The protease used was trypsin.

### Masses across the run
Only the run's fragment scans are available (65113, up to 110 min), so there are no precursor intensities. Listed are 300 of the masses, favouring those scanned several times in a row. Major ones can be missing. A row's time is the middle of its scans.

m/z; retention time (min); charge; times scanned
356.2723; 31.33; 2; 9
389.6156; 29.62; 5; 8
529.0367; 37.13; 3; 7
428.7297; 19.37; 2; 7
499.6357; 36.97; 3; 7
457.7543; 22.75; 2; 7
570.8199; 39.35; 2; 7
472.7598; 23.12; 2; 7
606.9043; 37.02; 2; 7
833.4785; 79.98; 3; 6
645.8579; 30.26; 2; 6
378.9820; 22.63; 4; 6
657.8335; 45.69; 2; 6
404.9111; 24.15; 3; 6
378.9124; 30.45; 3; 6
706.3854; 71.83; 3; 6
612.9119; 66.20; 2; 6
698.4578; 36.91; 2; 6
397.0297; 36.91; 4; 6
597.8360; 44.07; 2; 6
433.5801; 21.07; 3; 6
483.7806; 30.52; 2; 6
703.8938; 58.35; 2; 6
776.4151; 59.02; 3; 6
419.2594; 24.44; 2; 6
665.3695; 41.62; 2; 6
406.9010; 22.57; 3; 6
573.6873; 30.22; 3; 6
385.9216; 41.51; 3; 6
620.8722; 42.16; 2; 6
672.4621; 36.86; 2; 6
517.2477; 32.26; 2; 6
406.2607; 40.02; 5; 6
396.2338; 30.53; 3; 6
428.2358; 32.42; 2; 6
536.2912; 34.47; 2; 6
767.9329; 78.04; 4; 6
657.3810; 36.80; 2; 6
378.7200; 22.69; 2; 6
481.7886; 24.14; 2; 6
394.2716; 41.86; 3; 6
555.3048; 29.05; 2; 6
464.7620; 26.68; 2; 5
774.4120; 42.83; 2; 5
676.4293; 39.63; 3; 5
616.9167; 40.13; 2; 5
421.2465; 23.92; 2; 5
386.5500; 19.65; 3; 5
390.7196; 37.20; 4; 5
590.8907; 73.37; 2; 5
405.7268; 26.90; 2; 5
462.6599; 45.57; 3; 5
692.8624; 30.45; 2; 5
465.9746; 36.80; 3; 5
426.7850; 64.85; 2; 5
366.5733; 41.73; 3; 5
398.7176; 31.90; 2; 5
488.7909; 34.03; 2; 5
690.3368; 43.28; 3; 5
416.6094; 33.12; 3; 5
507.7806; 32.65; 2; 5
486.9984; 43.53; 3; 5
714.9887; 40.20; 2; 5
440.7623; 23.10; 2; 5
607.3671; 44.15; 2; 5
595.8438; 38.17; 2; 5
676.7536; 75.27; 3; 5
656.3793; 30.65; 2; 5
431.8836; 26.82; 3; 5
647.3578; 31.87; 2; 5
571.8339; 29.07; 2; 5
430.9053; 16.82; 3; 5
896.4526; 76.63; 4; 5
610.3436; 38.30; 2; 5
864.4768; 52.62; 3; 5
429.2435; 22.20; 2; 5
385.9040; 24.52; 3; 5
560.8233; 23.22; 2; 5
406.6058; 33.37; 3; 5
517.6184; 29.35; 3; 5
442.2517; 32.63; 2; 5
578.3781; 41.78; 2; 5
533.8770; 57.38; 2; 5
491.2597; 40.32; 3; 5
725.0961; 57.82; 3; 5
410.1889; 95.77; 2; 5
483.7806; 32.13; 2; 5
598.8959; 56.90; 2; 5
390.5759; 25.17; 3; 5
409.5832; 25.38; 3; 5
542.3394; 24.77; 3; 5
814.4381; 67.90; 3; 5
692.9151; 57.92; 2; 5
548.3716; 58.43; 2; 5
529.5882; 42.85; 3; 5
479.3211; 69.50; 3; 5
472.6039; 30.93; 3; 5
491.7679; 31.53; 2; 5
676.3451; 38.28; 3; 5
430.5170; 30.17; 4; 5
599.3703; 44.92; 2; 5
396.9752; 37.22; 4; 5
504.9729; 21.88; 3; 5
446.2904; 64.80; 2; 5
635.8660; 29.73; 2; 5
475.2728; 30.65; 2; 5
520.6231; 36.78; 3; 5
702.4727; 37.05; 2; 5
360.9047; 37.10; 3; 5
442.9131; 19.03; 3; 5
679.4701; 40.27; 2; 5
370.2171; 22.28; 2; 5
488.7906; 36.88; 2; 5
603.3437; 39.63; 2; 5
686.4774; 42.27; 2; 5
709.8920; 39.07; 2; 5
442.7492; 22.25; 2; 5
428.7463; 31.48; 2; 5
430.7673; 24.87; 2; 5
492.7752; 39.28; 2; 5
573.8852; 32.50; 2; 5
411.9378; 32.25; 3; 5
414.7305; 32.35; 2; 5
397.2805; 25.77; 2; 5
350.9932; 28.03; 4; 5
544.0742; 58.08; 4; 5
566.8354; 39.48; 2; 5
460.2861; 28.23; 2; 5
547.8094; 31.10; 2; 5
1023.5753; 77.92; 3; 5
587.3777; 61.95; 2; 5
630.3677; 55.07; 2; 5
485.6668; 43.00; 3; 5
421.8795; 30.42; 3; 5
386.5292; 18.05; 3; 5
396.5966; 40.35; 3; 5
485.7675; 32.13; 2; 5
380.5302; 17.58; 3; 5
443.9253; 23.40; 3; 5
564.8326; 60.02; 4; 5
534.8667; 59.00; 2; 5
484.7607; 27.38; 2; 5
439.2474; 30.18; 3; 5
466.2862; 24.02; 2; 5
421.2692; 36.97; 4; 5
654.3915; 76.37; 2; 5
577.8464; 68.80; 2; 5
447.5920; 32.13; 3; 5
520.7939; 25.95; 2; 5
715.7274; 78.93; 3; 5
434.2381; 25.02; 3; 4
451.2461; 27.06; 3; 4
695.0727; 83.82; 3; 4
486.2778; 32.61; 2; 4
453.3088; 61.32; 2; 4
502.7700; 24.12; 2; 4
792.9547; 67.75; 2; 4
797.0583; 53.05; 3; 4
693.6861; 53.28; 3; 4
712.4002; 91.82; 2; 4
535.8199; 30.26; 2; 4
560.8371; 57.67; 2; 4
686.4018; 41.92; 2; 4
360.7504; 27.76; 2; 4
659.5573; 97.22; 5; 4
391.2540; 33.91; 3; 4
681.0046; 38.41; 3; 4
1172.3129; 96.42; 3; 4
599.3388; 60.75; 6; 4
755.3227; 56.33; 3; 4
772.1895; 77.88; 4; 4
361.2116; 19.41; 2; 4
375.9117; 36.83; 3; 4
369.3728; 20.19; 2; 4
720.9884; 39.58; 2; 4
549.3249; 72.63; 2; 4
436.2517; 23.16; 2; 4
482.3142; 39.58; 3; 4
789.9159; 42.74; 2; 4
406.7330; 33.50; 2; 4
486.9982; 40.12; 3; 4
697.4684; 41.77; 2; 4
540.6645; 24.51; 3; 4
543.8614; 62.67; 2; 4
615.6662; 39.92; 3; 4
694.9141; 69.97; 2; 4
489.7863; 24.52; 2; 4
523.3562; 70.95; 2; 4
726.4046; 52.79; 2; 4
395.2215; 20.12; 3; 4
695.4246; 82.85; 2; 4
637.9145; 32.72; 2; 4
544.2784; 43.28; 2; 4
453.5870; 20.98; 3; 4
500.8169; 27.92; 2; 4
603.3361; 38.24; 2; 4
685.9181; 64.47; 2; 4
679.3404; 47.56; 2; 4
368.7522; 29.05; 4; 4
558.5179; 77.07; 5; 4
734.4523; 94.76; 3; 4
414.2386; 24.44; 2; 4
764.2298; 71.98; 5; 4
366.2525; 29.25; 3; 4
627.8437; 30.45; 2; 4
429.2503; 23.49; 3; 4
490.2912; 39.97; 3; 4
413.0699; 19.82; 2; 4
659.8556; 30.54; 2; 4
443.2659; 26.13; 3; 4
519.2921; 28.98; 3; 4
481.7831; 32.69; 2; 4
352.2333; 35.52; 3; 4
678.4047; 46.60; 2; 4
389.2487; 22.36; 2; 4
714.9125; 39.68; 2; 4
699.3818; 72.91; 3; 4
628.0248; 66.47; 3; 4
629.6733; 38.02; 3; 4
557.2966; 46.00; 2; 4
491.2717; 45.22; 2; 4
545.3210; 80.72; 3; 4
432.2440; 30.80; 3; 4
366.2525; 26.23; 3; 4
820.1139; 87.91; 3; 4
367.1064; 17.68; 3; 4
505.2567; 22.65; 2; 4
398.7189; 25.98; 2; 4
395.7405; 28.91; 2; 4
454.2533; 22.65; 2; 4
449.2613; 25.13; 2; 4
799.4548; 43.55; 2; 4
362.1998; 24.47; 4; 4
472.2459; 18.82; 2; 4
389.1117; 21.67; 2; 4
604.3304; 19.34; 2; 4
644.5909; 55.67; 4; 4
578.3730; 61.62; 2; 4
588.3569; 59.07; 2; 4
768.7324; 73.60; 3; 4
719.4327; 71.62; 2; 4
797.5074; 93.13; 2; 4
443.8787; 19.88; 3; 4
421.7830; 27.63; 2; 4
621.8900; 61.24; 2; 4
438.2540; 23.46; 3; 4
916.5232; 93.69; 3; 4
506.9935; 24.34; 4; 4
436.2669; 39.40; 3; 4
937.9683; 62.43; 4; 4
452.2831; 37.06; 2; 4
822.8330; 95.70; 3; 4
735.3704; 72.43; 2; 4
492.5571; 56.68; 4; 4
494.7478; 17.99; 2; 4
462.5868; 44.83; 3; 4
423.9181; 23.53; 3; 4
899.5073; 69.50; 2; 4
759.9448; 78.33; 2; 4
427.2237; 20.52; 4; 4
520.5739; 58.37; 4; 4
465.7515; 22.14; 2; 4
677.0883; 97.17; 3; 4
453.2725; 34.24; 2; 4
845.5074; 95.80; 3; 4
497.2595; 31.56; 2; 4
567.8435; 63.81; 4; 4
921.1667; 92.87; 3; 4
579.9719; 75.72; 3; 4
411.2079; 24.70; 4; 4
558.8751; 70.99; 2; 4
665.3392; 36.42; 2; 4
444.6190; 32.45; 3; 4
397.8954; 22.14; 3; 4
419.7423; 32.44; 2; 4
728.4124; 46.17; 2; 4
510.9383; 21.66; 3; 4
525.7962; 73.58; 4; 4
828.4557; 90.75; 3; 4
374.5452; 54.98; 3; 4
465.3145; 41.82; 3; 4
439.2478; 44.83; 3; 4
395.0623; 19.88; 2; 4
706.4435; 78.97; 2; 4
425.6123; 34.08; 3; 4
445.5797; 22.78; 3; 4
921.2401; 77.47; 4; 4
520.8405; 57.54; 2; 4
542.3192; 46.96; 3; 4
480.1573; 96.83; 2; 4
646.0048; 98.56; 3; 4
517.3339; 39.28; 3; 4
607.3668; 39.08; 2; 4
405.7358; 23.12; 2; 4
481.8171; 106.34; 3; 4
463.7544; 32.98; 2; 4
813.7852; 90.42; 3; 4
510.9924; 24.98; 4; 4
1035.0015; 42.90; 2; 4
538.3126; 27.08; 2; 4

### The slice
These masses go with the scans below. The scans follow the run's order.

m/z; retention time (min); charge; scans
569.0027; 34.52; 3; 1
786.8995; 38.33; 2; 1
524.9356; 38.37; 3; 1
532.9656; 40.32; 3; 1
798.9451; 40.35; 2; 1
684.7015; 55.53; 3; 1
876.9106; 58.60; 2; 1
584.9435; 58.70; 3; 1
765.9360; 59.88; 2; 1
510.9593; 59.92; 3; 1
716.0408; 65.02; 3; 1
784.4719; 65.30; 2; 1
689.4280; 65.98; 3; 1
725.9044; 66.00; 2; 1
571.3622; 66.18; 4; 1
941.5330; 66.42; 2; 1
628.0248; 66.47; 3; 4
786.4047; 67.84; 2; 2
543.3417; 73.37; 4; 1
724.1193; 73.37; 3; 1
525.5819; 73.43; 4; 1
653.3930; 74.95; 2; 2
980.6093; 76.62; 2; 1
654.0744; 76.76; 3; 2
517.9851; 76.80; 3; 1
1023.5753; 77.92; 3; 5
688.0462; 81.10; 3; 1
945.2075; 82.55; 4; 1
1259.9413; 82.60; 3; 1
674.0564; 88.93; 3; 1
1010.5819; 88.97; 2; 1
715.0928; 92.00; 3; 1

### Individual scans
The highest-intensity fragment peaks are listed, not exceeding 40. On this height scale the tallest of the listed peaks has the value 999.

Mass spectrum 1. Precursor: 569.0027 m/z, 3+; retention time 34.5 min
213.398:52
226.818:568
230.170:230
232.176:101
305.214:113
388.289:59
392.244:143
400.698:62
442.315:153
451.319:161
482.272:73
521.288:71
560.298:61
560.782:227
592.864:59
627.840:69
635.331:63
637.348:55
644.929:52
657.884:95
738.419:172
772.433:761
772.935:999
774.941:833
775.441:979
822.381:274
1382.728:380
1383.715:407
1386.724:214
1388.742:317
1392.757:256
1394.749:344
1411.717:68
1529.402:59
Call: (+304.21)-SEGEDK(+304.21)K(+304.21) (probable)
Peak assignments:
mz,ion
451.319,y1
442.315,y2 2+
592.864,y5 2+
392.244,b1
521.288,b2
822.381,b5
627.840,b6 2+
560.298,b3-H2O
305.214,tag ion

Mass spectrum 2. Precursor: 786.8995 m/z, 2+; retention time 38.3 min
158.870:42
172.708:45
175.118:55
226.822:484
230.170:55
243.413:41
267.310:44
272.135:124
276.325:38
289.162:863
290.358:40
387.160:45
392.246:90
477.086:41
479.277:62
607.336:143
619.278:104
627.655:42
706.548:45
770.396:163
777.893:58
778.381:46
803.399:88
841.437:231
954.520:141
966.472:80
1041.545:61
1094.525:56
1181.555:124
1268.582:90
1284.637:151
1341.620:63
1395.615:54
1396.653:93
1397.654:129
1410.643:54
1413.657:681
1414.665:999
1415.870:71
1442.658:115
Call: (+304.21)-SSQYAISGADNR (secure)
Peak assignments:
mz,ion
175.118,y1
289.162,y2
619.278,y6
803.399,y8
966.472,y9
1094.525,y10
1181.555,y11
392.246,b1
479.277,b2
607.336,b3
770.396,b4
841.437,b5
954.520,b6
1041.545,b7
1284.637,b10
272.135,y2-NH3
387.160,y3-NH3
777.893,precursor-H2O 2+
778.381,precursor-NH3 2+

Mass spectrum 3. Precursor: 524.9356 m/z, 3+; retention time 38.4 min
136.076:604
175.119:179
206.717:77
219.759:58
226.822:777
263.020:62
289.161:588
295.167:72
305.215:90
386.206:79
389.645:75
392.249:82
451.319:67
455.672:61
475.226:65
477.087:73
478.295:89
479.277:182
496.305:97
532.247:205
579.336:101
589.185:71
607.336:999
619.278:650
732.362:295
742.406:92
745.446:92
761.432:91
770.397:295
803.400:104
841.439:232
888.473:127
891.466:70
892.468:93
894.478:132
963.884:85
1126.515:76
The same neutral mass as scan 2, in a different charge state and at about the same time. The peaks in common include scan 2's b2, b3, b4, b5, y1, y2, y6 and y8.
Call: (+304.21)-SSQYAISGADNR (secure)
Peak assignments:
mz,ion
175.119,y1
289.161,y2
475.226,y4
532.247,y5
619.278,y6
732.362,y7
803.400,y8
392.249,b1
479.277,b2
607.336,b3
770.397,b4
841.439,b5
579.336,a3
742.406,a4
136.076,imm. Y
305.215,tag ion

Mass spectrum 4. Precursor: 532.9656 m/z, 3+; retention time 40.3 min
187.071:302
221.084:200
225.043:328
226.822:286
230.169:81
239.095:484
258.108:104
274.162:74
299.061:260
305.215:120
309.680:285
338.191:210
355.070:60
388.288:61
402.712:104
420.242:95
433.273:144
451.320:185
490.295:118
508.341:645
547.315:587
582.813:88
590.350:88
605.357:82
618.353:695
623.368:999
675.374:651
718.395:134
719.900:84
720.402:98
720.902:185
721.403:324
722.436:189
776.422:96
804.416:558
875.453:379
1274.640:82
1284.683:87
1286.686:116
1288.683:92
Call: (+304.21)-GAGGAGEAVDGK(+304.21) (secure)
Peak assignments:
mz,ion
451.320,y1
508.341,y2
623.368,y3
722.436,y4
582.813,y10 2+
433.273,b2
490.295,b3
547.315,b4
618.353,b5
675.374,b6
804.416,b7
875.453,b8
605.357,y3-H2O
776.422,a7
187.071,int. GE
258.108,int. AGE
305.215,tag ion

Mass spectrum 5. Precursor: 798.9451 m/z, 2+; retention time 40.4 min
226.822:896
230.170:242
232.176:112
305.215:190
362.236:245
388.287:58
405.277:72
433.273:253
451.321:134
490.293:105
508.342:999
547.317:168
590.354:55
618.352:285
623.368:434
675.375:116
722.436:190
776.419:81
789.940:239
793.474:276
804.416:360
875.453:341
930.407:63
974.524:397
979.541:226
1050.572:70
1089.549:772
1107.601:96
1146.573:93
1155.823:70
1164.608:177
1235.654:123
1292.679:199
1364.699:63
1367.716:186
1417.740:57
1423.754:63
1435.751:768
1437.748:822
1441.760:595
The same neutral mass as scan 4, at another charge and at about the same time. Recurring here: that scan's b5, b6, b7, b8, y1, y2, y3 and y4.
Call: (+304.21)-GAGGAGEAVDGK(+304.21) (secure)
Peak assignments:
mz,ion
451.321,y1
508.342,y2
623.368,y3
722.436,y4
793.474,y5
979.541,y7
1050.572,y8
1107.601,y9
1164.608,y10
1235.654,y11
362.236,b1
433.273,b2
490.293,b3
547.317,b4
618.352,b5
675.375,b6
804.416,b7
875.453,b8
974.524,b9
1089.549,b10
1146.573,b11
405.277,a2
776.419,a7
789.940,precursor-H2O 2+
305.215,tag ion

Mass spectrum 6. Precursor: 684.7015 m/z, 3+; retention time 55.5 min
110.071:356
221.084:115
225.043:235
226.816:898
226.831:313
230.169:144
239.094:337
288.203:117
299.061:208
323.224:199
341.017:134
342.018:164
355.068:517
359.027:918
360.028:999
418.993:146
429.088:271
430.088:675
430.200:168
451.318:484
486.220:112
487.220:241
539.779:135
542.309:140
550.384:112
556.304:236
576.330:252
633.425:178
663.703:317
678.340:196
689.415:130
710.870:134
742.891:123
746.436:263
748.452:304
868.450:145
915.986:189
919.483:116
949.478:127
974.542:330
Call: (+304.21)-AAELGLDHEDM(+15.99)VK(+304.21) (secure)
Peak assignments:
mz,ion
451.318,y1
550.384,y2
539.779,y6 2+
576.330,b3
689.415,b4
746.436,b5
974.542,b7
556.304,b8 2+
678.340,b10 2+
633.425,y3-CH4SO
748.452,y4-CH4SO
110.071,imm. H

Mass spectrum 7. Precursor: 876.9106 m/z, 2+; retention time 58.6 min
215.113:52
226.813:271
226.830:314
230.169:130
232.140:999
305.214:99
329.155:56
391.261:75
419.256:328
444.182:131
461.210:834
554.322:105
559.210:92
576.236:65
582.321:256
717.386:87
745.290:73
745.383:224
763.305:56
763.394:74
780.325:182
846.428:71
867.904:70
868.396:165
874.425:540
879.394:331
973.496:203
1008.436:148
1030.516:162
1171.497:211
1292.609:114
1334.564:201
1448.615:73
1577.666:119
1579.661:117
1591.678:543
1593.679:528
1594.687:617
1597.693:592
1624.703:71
Call: (+304.21)-NYYEVGFDNDGR (secure)
Peak assignments:
mz,ion
232.140,y2
461.210,y4
576.236,y5
780.325,y7
879.394,y8
1008.436,y9
1171.497,y10
1334.564,y11
419.256,b1
582.321,b2
745.383,b3
874.425,b4
973.496,b5
1030.516,b6
1292.609,b8
215.113,y2-NH3
329.155,y3-H2O
444.182,y4-NH3
559.210,y5-NH3
763.305,y7-NH3
391.261,a1
554.322,a2
717.386,a3
846.428,a4
867.904,precursor-H2O 2+
868.396,precursor-NH3 2+
305.214,tag ion

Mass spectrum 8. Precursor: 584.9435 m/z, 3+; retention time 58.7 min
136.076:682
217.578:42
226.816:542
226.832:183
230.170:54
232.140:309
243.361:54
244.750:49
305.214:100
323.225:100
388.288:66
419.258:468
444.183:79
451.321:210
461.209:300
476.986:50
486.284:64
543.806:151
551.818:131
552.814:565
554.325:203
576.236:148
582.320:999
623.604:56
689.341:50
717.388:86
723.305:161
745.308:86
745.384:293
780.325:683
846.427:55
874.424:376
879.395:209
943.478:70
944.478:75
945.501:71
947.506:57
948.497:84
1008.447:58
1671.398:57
The same neutral mass as scan 7, in a different charge state and at about the same time. Shared peaks include scan 7's b3, b4, y2, y4, y5, y7, y8 and y9.
Call: (+304.21)-NYYEVGFDNDGR (secure)
Peak assignments:
mz,ion
232.140,y2
461.209,y4
576.236,y5
723.305,y6
780.325,y7
879.395,y8
1008.447,y9
419.258,b1
582.320,b2
745.384,b3
874.424,b4
444.183,y4-NH3
554.325,a2
717.388,a3
846.427,a4
136.076,imm. Y
305.214,tag ion

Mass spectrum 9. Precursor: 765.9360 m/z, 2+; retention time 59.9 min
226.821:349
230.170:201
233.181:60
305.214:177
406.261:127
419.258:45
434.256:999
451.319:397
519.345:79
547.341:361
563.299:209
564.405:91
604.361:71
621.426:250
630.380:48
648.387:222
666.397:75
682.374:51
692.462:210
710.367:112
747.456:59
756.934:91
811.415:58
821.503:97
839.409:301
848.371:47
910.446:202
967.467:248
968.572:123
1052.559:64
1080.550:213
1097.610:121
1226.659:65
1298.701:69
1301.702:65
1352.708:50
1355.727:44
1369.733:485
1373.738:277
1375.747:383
Call: (+304.21)-EEFEAGIK(+304.21) (secure)
Peak assignments:
mz,ion
451.319,y1
564.405,y2
621.426,y3
692.462,y4
821.503,y5
968.572,y6
1097.610,y7
434.256,b1
563.299,b2
710.367,b3
839.409,b4
910.446,b5
967.467,b6
1080.550,b7
406.261,a1
682.374,a3
811.415,a4
1052.559,a7
756.934,precursor-H2O 2+
305.214,tag ion

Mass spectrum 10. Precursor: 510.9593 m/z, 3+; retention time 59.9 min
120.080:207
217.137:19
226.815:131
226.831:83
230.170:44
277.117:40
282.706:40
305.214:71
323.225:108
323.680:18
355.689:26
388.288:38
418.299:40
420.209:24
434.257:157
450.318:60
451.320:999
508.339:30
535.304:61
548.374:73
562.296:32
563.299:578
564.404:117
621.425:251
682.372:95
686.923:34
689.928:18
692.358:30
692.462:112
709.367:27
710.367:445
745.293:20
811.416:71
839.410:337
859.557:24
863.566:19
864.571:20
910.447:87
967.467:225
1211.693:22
The same neutral mass as scan 9, in a different charge state and at about the same time. Shared peaks include that scan's b3, b4, b5, b6, y1, y2, y3 and y4.
Call: (+304.21)-EEFEAGIK(+304.21) (secure)
Peak assignments:
mz,ion
451.320,y1
564.404,y2
282.706,y2 2+
621.425,y3
692.462,y4
434.257,b1
563.299,b2
710.367,b3
839.410,b4
910.447,b5
967.467,b6
692.358,b3-H2O
535.304,a2
682.372,a3
811.416,a4
277.117,int. EF
120.080,imm. F
305.214,tag ion

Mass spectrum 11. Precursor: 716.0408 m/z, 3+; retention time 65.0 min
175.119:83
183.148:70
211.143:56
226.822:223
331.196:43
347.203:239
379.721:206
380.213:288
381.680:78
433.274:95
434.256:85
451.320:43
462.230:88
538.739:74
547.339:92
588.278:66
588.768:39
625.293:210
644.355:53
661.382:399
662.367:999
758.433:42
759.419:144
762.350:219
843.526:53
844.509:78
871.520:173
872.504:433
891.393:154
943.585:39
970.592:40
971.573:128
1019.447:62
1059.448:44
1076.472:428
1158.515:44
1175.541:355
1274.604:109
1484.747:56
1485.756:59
Call: (+304.21)-Q(+0.98)LDPLVVGQEHYDTAR (secure)
Peak assignments:
mz,ion
175.119,y1
347.203,y3
462.230,y4
625.293,y5
762.350,y6
381.680,y6 2+
891.393,y7
1019.447,y8
1076.472,y9
538.739,y9 2+
1175.541,y10
588.278,y10 2+
1274.604,y11
1484.747,y13
434.256,b1
547.339,b2
662.367,b3
759.419,b4
872.504,b5
971.573,b6
1059.448,y9-NH3
1158.515,y10-NH3
644.355,b3-H2O
844.509,a5
183.148,int. PL-CO
211.143,int. PL
1485.756,y13 M+1

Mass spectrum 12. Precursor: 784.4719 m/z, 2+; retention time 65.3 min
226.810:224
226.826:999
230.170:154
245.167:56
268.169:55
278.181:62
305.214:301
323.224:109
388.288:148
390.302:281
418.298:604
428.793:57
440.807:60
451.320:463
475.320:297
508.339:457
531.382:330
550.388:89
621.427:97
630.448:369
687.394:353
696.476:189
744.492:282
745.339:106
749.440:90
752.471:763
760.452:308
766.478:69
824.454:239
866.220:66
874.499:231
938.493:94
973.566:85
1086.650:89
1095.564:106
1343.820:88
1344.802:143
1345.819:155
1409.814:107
Call: (+304.21)-LLVNPM(+15.99)EK(+304.21) (secure)
Peak assignments:
mz,ion
451.320,y1
824.454,y4
938.493,y5
418.298,b1
531.382,b2
630.448,b3
744.492,b4
760.452,y4-CH4SO
874.499,y5-CH4SO
973.566,y6-CH4SO
1086.650,y7-CH4SO
390.302,a1
752.471,precursor-CH4SO 2+
305.214,tag ion

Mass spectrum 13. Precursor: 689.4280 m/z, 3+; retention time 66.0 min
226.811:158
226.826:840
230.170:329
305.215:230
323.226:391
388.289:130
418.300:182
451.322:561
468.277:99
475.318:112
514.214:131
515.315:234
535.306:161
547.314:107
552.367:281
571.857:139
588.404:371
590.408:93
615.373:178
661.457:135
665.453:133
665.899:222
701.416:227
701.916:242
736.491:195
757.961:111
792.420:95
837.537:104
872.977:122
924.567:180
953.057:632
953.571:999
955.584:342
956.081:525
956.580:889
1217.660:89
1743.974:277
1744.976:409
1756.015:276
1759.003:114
Call: (+304.21)-YK(+304.21)ELSTALTK(+304.21) (secure)
Peak assignments:
mz,ion
451.322,y1
552.367,y2
665.453,y3
736.491,y4
837.537,y5
924.567,y6
468.277,b1
515.315,b3 2+
571.857,b4 2+
615.373,b5 2+
665.899,b6 2+
701.416,b7 2+
757.961,b8 2+
305.215,tag ion
701.916,b7 2+ M+1

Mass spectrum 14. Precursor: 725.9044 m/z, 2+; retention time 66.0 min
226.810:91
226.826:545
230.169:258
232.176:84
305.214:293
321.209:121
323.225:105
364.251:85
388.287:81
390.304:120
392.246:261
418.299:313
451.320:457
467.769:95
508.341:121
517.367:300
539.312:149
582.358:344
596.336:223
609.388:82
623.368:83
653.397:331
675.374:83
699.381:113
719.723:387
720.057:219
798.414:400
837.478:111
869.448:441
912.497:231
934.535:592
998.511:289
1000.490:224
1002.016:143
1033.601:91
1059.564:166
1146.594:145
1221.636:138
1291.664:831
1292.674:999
Call: (+304.21)-SFGMAAMK(+304.21) (secure)
Peak assignments:
mz,ion
451.320,y1
582.358,y2
653.397,y3
912.497,y6
1059.564,y7
392.246,b1
539.312,b2
596.336,b3
798.414,b5
869.448,b6
1000.490,b7
364.251,a1
305.214,tag ion
Probably co-isolated: (+304.21)-IVPPMTGK(+304.21) [z=2] - y2 508.341, b2 517.367, y3 609.388, y5 837.478, y6 934.535, y7 1033.601

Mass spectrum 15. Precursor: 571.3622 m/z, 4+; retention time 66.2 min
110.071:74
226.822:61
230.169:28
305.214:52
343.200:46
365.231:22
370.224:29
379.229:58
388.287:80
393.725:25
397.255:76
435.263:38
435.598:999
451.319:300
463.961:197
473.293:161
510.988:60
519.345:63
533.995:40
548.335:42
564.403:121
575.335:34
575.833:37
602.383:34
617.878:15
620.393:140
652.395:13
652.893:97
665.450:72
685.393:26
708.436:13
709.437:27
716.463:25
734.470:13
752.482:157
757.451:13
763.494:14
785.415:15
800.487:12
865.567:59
Call: (+304.21)-TLTHK(+304.21)DILSTIK(+304.21) (secure)
Peak assignments:
mz,ion
451.319,y1
564.403,y2
665.450,y3
752.482,y4
865.567,y5
763.494,y8 2+
519.345,b2
620.393,b3
757.451,b4
379.229,b4 2+
397.255,b5 3+
652.893,b6 2+
435.598,b6 3+
709.437,b7 2+
473.293,b7 3+
510.988,b8 3+
734.470,y4-H2O
602.383,b3-H2O
370.224,b4-H2O 2+
800.487,b9-H2O 2+
548.335,int. K(+304.21)D
685.393,int. HK(+304.21)D
110.071,imm. H
305.214,tag ion

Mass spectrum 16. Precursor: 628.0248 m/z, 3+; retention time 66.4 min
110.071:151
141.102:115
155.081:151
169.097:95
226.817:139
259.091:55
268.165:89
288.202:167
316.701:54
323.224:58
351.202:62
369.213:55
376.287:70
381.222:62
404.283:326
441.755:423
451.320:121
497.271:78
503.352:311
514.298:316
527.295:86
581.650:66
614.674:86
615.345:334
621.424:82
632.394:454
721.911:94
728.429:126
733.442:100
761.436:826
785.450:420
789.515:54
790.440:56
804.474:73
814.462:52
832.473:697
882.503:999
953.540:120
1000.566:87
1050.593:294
Call: (+304.21)-VVEEAPAPGITPELR (secure)
Peak assignments:
mz,ion
288.202,y2
514.298,y4
615.345,y5
728.429,y6
785.450,y7
882.503,y8
441.755,y8 2+
953.540,y9
1050.593,y10
404.283,b1
503.352,b2
632.394,b3
761.436,b4
832.473,b5
1000.566,b7
497.271,y4-NH3
814.462,b5-H2O
376.287,a1
733.442,a4
804.474,a5
141.102,int. AP-CO
155.081,int. PG
169.097,int. AP
259.091,int. EE
268.165,int. PGI
369.213,int. PGIT

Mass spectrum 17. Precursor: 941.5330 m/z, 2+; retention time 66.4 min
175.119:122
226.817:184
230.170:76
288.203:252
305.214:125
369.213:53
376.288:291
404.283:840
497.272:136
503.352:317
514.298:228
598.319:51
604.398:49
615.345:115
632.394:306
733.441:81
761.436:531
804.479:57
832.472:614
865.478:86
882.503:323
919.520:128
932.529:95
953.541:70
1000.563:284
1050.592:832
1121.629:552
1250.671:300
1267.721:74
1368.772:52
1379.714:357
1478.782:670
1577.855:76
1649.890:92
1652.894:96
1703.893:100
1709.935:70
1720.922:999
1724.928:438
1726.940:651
The same neutral mass as scan 16, in a different charge state and at about the same time. Shared peaks include scan 16's b5, b7, y2, y4, y5, y8, y9 and y10.
Call: (+304.21)-VVEEAPAPGITPELR (secure)
Peak assignments:
mz,ion
175.119,y1
288.203,y2
514.298,y4
615.345,y5
882.503,y8
953.541,y9
1050.592,y10
1121.629,y11
1250.671,y12
1379.714,y13
1478.782,y14
404.283,b1
503.352,b2
632.394,b3
761.436,b4
832.472,b5
1000.563,b7
1267.721,b10
1368.772,b11
497.272,y4-NH3
598.319,y5-NH3
865.478,y8-NH3
376.288,a1
604.398,a3
733.441,a4
804.479,a5
932.529,precursor-H2O 2+
369.213,int. PGIT
305.214,tag ion

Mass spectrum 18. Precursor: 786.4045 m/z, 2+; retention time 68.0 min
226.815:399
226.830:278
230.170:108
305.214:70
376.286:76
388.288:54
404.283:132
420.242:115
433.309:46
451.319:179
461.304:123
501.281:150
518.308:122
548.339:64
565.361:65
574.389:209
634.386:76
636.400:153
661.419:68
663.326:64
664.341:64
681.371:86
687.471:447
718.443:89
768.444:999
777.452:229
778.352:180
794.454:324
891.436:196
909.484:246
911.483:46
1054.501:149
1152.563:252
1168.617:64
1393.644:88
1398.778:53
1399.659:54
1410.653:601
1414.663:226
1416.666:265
Call: (+304.21)-DQDDIYPVFR (secure)
Peak assignments:
mz,ion
518.308,y4
681.371,y5
794.454,y6
909.484,y7
1152.563,y9
420.242,b1
663.326,b3
778.352,b4
891.436,b5
1054.501,b6
501.281,y4-NH3
664.341,y5-NH3
305.214,tag ion

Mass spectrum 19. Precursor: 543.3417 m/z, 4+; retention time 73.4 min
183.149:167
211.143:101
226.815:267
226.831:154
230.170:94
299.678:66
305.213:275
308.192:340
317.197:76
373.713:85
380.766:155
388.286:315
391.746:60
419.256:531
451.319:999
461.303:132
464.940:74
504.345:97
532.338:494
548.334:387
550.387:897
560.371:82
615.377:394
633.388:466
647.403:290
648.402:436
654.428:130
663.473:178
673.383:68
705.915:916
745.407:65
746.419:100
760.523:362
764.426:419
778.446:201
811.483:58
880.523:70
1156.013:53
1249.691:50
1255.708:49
Call: (+304.21)-NLTMVK(+304.21)DPLVK(+304.21) (secure)
Peak assignments:
mz,ion
451.319,y1
550.387,y2
663.473,y3
760.523,y4
380.766,y4 2+
654.428,y6 2+
419.256,b1
532.338,b2
633.388,b3
764.426,b4
648.402,b6 2+
705.915,b7 2+
615.377,b3-H2O
746.419,b4-H2O
504.345,a2
183.149,int. PL-CO
211.143,int. PL
548.334,int. K(+304.21)D
647.403,int. VK(+304.21)D
778.446,int. MVK(+304.21)D
305.213,tag ion

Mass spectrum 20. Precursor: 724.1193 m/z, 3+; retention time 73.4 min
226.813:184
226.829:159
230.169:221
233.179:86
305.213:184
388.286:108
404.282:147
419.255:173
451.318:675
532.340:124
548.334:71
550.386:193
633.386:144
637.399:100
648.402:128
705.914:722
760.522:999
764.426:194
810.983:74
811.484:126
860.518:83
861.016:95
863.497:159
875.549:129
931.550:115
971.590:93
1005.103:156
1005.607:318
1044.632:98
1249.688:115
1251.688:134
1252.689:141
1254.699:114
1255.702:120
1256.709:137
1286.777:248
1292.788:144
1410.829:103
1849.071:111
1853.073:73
Same neutral mass as scan 19, at another charge and at about the same time. The peaks in common include that scan's b2, b3, b4, b6 2+, b7 2+, y1, y2 and y4.
Call: (+304.21)-NLTMVK(+304.21)DPLVK(+304.21) (secure)
Peak assignments:
mz,ion
451.318,y1
550.386,y2
760.522,y4
875.549,y5
419.255,b1
532.340,b2
633.386,b3
764.426,b4
863.497,b5
648.402,b6 2+
1410.829,b7
705.914,b7 2+
810.983,b9 2+
860.518,b10 2+
548.334,int. K(+304.21)D
305.213,tag ion
811.484,b9 2+ M+1
861.016,b10 2+ M+1

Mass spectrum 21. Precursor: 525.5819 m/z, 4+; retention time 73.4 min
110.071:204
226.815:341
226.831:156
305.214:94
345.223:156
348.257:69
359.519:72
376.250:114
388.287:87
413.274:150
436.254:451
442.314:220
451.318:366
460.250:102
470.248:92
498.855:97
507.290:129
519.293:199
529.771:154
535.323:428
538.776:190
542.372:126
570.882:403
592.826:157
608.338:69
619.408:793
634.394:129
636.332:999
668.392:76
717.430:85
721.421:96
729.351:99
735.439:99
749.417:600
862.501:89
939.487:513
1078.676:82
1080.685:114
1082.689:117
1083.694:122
Call: (+304.21)-AMEILPGSLK(+304.21)K(+304.21) (secure)
Peak assignments:
mz,ion
451.318,y1
442.314,y2 2+
498.855,y3 2+
542.372,y4 2+
570.882,y5 2+
619.408,y6 2+
413.274,y6 3+
376.250,b1
507.290,b2
636.332,b3
749.417,b4
862.501,b5
348.257,a1
608.338,a3
721.421,a4
305.214,tag ion

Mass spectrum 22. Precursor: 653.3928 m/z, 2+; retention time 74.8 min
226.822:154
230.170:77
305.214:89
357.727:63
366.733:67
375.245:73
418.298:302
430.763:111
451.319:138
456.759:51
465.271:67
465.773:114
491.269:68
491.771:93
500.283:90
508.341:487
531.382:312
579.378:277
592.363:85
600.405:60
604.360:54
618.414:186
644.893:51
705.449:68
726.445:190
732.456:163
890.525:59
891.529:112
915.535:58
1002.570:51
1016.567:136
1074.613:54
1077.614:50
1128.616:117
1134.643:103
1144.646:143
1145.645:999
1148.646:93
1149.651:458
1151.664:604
Call: (+304.21)-SSLLNALAGR (probable)
Peak assignments:
mz,ion
592.363,b3
705.449,b4
890.525,b6
644.893,precursor-NH3 2+
305.214,tag ion
Probably co-isolated: (+304.21)-ILSNQSSVVFAGK(+304.21) [z=3] - y1 451.319, y2 508.341, b2 531.382, y3 579.378, b3 618.414, y4 726.445, b4 732.456

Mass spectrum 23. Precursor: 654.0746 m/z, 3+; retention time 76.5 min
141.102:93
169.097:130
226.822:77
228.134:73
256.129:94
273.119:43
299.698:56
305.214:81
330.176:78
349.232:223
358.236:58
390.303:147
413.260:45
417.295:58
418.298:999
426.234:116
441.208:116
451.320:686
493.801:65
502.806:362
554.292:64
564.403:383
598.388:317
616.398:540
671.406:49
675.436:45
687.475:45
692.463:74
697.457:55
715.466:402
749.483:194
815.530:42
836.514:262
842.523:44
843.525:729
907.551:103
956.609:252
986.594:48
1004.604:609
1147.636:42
Call: (+304.21)-IPTVQIPASGQLK(+304.21) (secure)
Peak assignments:
mz,ion
451.320,y1
564.403,y2
692.463,y3
749.483,y4
836.514,y5
907.551,y6
1004.604,y7
502.806,y7 2+
418.298,b1
616.398,b3
715.466,b4
843.525,b5
956.609,b6
675.436,y3-NH3
986.594,y7-H2O
493.801,y7-H2O 2+
598.388,b3-H2O
697.457,b4-H2O
390.303,a1
687.475,a4
815.530,a5
141.102,int. PA-CO
169.097,int. PA
228.134,int. VQ
256.129,int. PAS
273.119,int. SGQ
426.234,int. PTVQ
441.208,int. PASGQ
554.292,int. PASGQL
305.214,tag ion

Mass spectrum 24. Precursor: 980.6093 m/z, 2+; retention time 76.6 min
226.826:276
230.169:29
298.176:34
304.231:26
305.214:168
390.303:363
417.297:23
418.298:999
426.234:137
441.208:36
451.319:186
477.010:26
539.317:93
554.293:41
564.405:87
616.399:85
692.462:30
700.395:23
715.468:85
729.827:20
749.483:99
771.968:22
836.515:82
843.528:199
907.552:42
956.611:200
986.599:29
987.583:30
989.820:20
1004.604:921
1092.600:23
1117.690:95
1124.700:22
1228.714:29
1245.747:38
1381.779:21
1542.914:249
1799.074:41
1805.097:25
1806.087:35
Same neutral mass as scan 23, in a different charge state and at about the same time. The peaks in common include that scan's b6, y1, y2, y3, y4, y5, y6 and y7.
Call: (+304.21)-IPTVQIPASGQLK(+304.21) (secure)
Peak assignments:
mz,ion
451.319,y1
564.405,y2
692.462,y3
749.483,y4
836.515,y5
907.552,y6
1004.604,y7
1117.690,y8
1245.747,y9
1542.914,y12
771.968,y12 2+
418.298,b1
616.399,b3
715.468,b4
843.528,b5
956.611,b6
1124.700,b8
986.599,y7-H2O
987.583,y7-NH3
1228.714,y9-NH3
390.303,a1
298.176,int. PTV
426.234,int. PTVQ
441.208,int. PASGQ
539.317,int. PTVQI
554.293,int. PASGQL
305.214,tag ion

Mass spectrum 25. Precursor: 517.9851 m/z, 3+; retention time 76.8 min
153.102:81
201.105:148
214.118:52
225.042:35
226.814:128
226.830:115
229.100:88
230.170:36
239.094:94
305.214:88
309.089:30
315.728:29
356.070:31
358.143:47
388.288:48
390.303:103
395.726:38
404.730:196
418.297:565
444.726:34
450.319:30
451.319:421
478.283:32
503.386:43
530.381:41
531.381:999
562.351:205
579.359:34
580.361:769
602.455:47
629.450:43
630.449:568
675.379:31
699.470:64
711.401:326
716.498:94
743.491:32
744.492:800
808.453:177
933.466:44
Relative to scan 12, the neutral mass is about 16.00 Da lighter. Recurring here: scan 12's b1, b2, b3, b4 and y1. Shifted by that mass: scan 12's y4 to 808.453.
Call: (+304.21)-LLVNPMEK(+304.21) (secure)
Peak assignments:
mz,ion
451.319,y1
580.361,y2
711.401,y3
808.453,y4
404.730,y4 2+
418.297,b1
531.381,b2
630.449,b3
744.492,b4
562.351,y2-H2O
395.726,y4-H2O 2+
390.303,a1
503.386,a2
602.455,a3
716.498,a4
201.105,int. PM-CO
214.118,int. VN
229.100,int. PM
358.143,int. PME
305.214,tag ion

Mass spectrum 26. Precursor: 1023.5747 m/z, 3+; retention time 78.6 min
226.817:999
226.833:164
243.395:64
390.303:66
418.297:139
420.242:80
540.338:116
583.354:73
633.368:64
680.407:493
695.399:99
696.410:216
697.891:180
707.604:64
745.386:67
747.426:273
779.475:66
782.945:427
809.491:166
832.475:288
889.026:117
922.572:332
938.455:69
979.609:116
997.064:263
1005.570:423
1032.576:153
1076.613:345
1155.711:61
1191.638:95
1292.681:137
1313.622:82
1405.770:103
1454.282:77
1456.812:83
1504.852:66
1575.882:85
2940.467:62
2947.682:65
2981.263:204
Call: (+304.21)-DNIK(+304.21)GEEVAVLTDAPEVPPPITR (secure)
Peak assignments:
mz,ion
583.354,y5
680.407,y6
779.475,y7
1005.570,y9
1076.613,y10
1191.638,y11
1292.681,y12
1405.770,y13
1504.852,y14
1575.882,y15
420.242,b1
540.338,b4 2+
633.368,b6 2+
697.891,b7 2+
747.426,b8 2+
782.945,b9 2+
832.475,b10 2+
889.026,b11 2+
997.064,b13 2+
1032.576,b14 2+

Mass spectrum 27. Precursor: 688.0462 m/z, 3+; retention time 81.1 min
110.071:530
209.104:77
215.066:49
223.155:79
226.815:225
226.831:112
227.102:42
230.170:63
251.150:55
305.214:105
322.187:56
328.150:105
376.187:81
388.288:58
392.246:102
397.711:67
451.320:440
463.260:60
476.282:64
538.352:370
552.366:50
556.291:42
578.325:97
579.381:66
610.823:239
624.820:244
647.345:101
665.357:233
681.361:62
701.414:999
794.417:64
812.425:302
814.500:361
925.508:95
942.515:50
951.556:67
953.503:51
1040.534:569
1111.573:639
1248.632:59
Call: (+304.21)-SWSFLDAHIYSK(+304.21) (secure)
Peak assignments:
mz,ion
451.320,y1
538.352,y2
701.414,y3
814.500,y4
951.556,y5
476.282,y5 2+
392.246,b1
578.325,b2
665.357,b3
812.425,b4
925.508,b5
1040.534,b6
1111.573,b7
1248.632,b8
624.820,b8 2+
681.361,b9 2+
647.345,b3-H2O
794.417,b4-H2O
209.104,int. AH
223.155,int. HI-CO
251.150,int. HI
322.187,int. AHI
376.187,int. FLD
110.071,imm. H
305.214,tag ion

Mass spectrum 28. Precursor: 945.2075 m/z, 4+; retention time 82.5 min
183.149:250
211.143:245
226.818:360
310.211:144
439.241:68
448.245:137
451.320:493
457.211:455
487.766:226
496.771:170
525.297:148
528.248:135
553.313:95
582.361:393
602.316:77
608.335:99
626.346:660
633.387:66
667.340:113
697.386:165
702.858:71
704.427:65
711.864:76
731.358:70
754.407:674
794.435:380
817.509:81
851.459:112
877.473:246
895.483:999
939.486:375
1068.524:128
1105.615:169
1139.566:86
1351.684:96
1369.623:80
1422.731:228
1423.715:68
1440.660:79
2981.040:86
Call: (+304.21)-GYTPATPIMDAPIVYEEGGAADDAEGQGDMK(+304.21) (secure)
Peak assignments:
mz,ion
451.320,y1
582.361,y2
697.386,y3
754.407,y4
939.486,y6
1068.524,y7
1139.566,y8
1369.623,y10
1440.660,y11
525.297,b2
626.346,b3
794.435,b5
895.483,b6
1105.615,b8
1351.684,b10
1422.731,b11
608.335,b3-H2O
877.473,b6-H2O
183.149,int. PI-CO
211.143,int. PI
310.211,int. PIV
457.211,int. PIMD
528.248,int. PIMDA
602.316,int. PIVYE
731.358,int. PIVYEE

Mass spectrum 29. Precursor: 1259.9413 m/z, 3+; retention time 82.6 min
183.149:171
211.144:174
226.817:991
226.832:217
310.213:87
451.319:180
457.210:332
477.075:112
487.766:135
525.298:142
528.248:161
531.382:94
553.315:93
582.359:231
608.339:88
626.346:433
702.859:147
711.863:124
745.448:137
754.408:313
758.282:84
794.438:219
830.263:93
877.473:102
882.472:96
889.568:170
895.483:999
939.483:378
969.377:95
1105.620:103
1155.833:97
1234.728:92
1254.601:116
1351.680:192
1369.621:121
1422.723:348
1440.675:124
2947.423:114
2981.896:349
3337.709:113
The same neutral mass as scan 28, at another charge and at about the same time. Recurring here: scan 28's b8, b10, b11, y1, y2, y4, y6 and y10.
Call: (+304.21)-GYTPATPIMDAPIVYEEGGAADDAEGQGDMK(+304.21) (secure)
Peak assignments:
mz,ion
451.319,y1
582.359,y2
754.408,y4
882.472,y5
939.483,y6
1254.601,y9
1369.621,y10
525.298,b2
626.346,b3
794.438,b5
895.483,b6
1105.620,b8
1351.680,b10
1422.723,b11
608.339,b3-H2O
877.473,b6-H2O
183.149,int. PI-CO
211.144,int. PI
310.213,int. PIV
457.210,int. PIMD
528.248,int. PIMDA

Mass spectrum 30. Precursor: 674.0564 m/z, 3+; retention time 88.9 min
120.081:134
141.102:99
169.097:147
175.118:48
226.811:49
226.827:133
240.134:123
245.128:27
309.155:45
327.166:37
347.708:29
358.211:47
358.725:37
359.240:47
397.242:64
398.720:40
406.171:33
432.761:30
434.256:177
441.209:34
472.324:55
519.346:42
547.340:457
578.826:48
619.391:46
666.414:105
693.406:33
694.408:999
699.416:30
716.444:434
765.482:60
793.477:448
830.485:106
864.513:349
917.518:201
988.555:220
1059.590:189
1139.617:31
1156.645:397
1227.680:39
Call: (+304.21)-ELFVAPAASNPFLLAR (secure)
Peak assignments:
mz,ion
175.118,y1
359.240,y3
472.324,y4
619.391,y5
716.444,y6
358.725,y6 2+
830.485,y7
917.518,y8
988.555,y9
1059.590,y10
1156.645,y11
578.826,y11 2+
1227.680,y12
434.256,b1
547.340,b2
694.408,b3
793.477,b4
864.513,b5
699.416,y6-NH3
1139.617,y11-NH3
519.346,a2
666.414,a3
765.482,a4
141.102,int. AP-CO
169.097,int. AP
240.134,int. APA
245.128,int. PF
327.166,int. PAAS
358.211,int. PFL
441.209,int. PAASN
120.081,imm. F

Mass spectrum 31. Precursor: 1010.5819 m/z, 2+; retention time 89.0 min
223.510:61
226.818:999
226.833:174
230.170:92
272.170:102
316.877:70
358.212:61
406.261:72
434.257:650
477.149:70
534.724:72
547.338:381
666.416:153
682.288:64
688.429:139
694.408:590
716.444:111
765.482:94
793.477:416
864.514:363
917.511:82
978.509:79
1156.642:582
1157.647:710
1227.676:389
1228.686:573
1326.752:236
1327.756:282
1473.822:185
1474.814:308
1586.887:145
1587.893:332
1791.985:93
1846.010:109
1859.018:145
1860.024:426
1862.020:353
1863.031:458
The same neutral mass as scan 30, at another charge and at about the same time. Shared peaks include scan 30's b2, b3, b4, b5, y6, y8, y11 and y12.
Call: (+304.21)-ELFVAPAASNPFLLAR (secure)
Peak assignments:
mz,ion
716.444,y6
917.511,y8
1156.642,y11
1227.676,y12
1326.752,y13
1473.822,y14
1586.887,y15
434.257,b1
547.338,b2
694.408,b3
793.477,b4
864.514,b5
1846.010,b15
406.261,a1
666.416,a3
765.482,a4
358.212,int. PFL
1157.647,y11 M+1
1228.686,y12 M+1
1327.756,y13 M+1
1474.814,y14 M+1

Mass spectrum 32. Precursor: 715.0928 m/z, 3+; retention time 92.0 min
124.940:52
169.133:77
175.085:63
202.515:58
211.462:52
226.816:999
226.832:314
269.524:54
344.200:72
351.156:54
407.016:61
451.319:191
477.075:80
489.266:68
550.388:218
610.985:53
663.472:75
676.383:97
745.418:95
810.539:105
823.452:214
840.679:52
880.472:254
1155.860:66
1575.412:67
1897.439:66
Call: (+304.21)-EEIFGPVASVFIVK(+304.21) (secure)
Peak assignments:
mz,ion
451.319,y1
550.388,y2
663.472,y3
810.539,y4
676.383,b3
823.452,b4
880.472,b5

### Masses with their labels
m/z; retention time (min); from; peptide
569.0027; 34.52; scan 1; (+304.21)-SEGEDK(+304.21)K(+304.21)
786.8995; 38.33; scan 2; (+304.21)-SSQYAISGADNR
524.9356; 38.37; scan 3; (+304.21)-SSQYAISGADNR
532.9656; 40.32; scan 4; (+304.21)-GAGGAGEAVDGK(+304.21)
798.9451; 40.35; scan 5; (+304.21)-GAGGAGEAVDGK(+304.21)
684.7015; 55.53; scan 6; (+304.21)-AAELGLDHEDM(+15.99)VK(+304.21)
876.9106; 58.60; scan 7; (+304.21)-NYYEVGFDNDGR
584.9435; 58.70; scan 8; (+304.21)-NYYEVGFDNDGR
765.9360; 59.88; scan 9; (+304.21)-EEFEAGIK(+304.21)
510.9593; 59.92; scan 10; (+304.21)-EEFEAGIK(+304.21)
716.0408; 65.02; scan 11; (+304.21)-Q(+0.98)LDPLVVGQEHYDTAR
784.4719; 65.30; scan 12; (+304.21)-LLVNPM(+15.99)EK(+304.21)
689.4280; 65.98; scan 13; (+304.21)-YK(+304.21)ELSTALTK(+304.21)
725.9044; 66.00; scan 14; (+304.21)-SFGMAAMK(+304.21)
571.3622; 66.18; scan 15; (+304.21)-TLTHK(+304.21)DILSTIK(+304.21)
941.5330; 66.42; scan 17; (+304.21)-VVEEAPAPGITPELR
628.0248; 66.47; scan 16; (+304.21)-VVEEAPAPGITPELR
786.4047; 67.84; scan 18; (+304.21)-DQDDIYPVFR
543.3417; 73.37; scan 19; (+304.21)-NLTMVK(+304.21)DPLVK(+304.21)
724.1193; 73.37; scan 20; (+304.21)-NLTMVK(+304.21)DPLVK(+304.21)
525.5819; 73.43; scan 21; (+304.21)-AMEILPGSLK(+304.21)K(+304.21)
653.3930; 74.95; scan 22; (+304.21)-SSLLNALAGR
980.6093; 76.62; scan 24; (+304.21)-IPTVQIPASGQLK(+304.21)
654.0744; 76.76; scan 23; (+304.21)-IPTVQIPASGQLK(+304.21)
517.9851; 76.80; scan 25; (+304.21)-LLVNPMEK(+304.21)
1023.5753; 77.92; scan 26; (+304.21)-DNIK(+304.21)GEEVAVLTDAPEVPPPITR
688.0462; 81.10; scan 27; (+304.21)-SWSFLDAHIYSK(+304.21)
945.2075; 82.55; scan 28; (+304.21)-GYTPATPIMDAPIVYEEGGAADDAEGQGDMK(+304.21)
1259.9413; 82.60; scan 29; (+304.21)-GYTPATPIMDAPIVYEEGGAADDAEGQGDMK(+304.21)
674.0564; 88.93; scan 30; (+304.21)-ELFVAPAASNPFLLAR
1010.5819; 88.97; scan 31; (+304.21)-ELFVAPAASNPFLLAR
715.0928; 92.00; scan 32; (+304.21)-EEIFGPVASVFIVK(+304.21)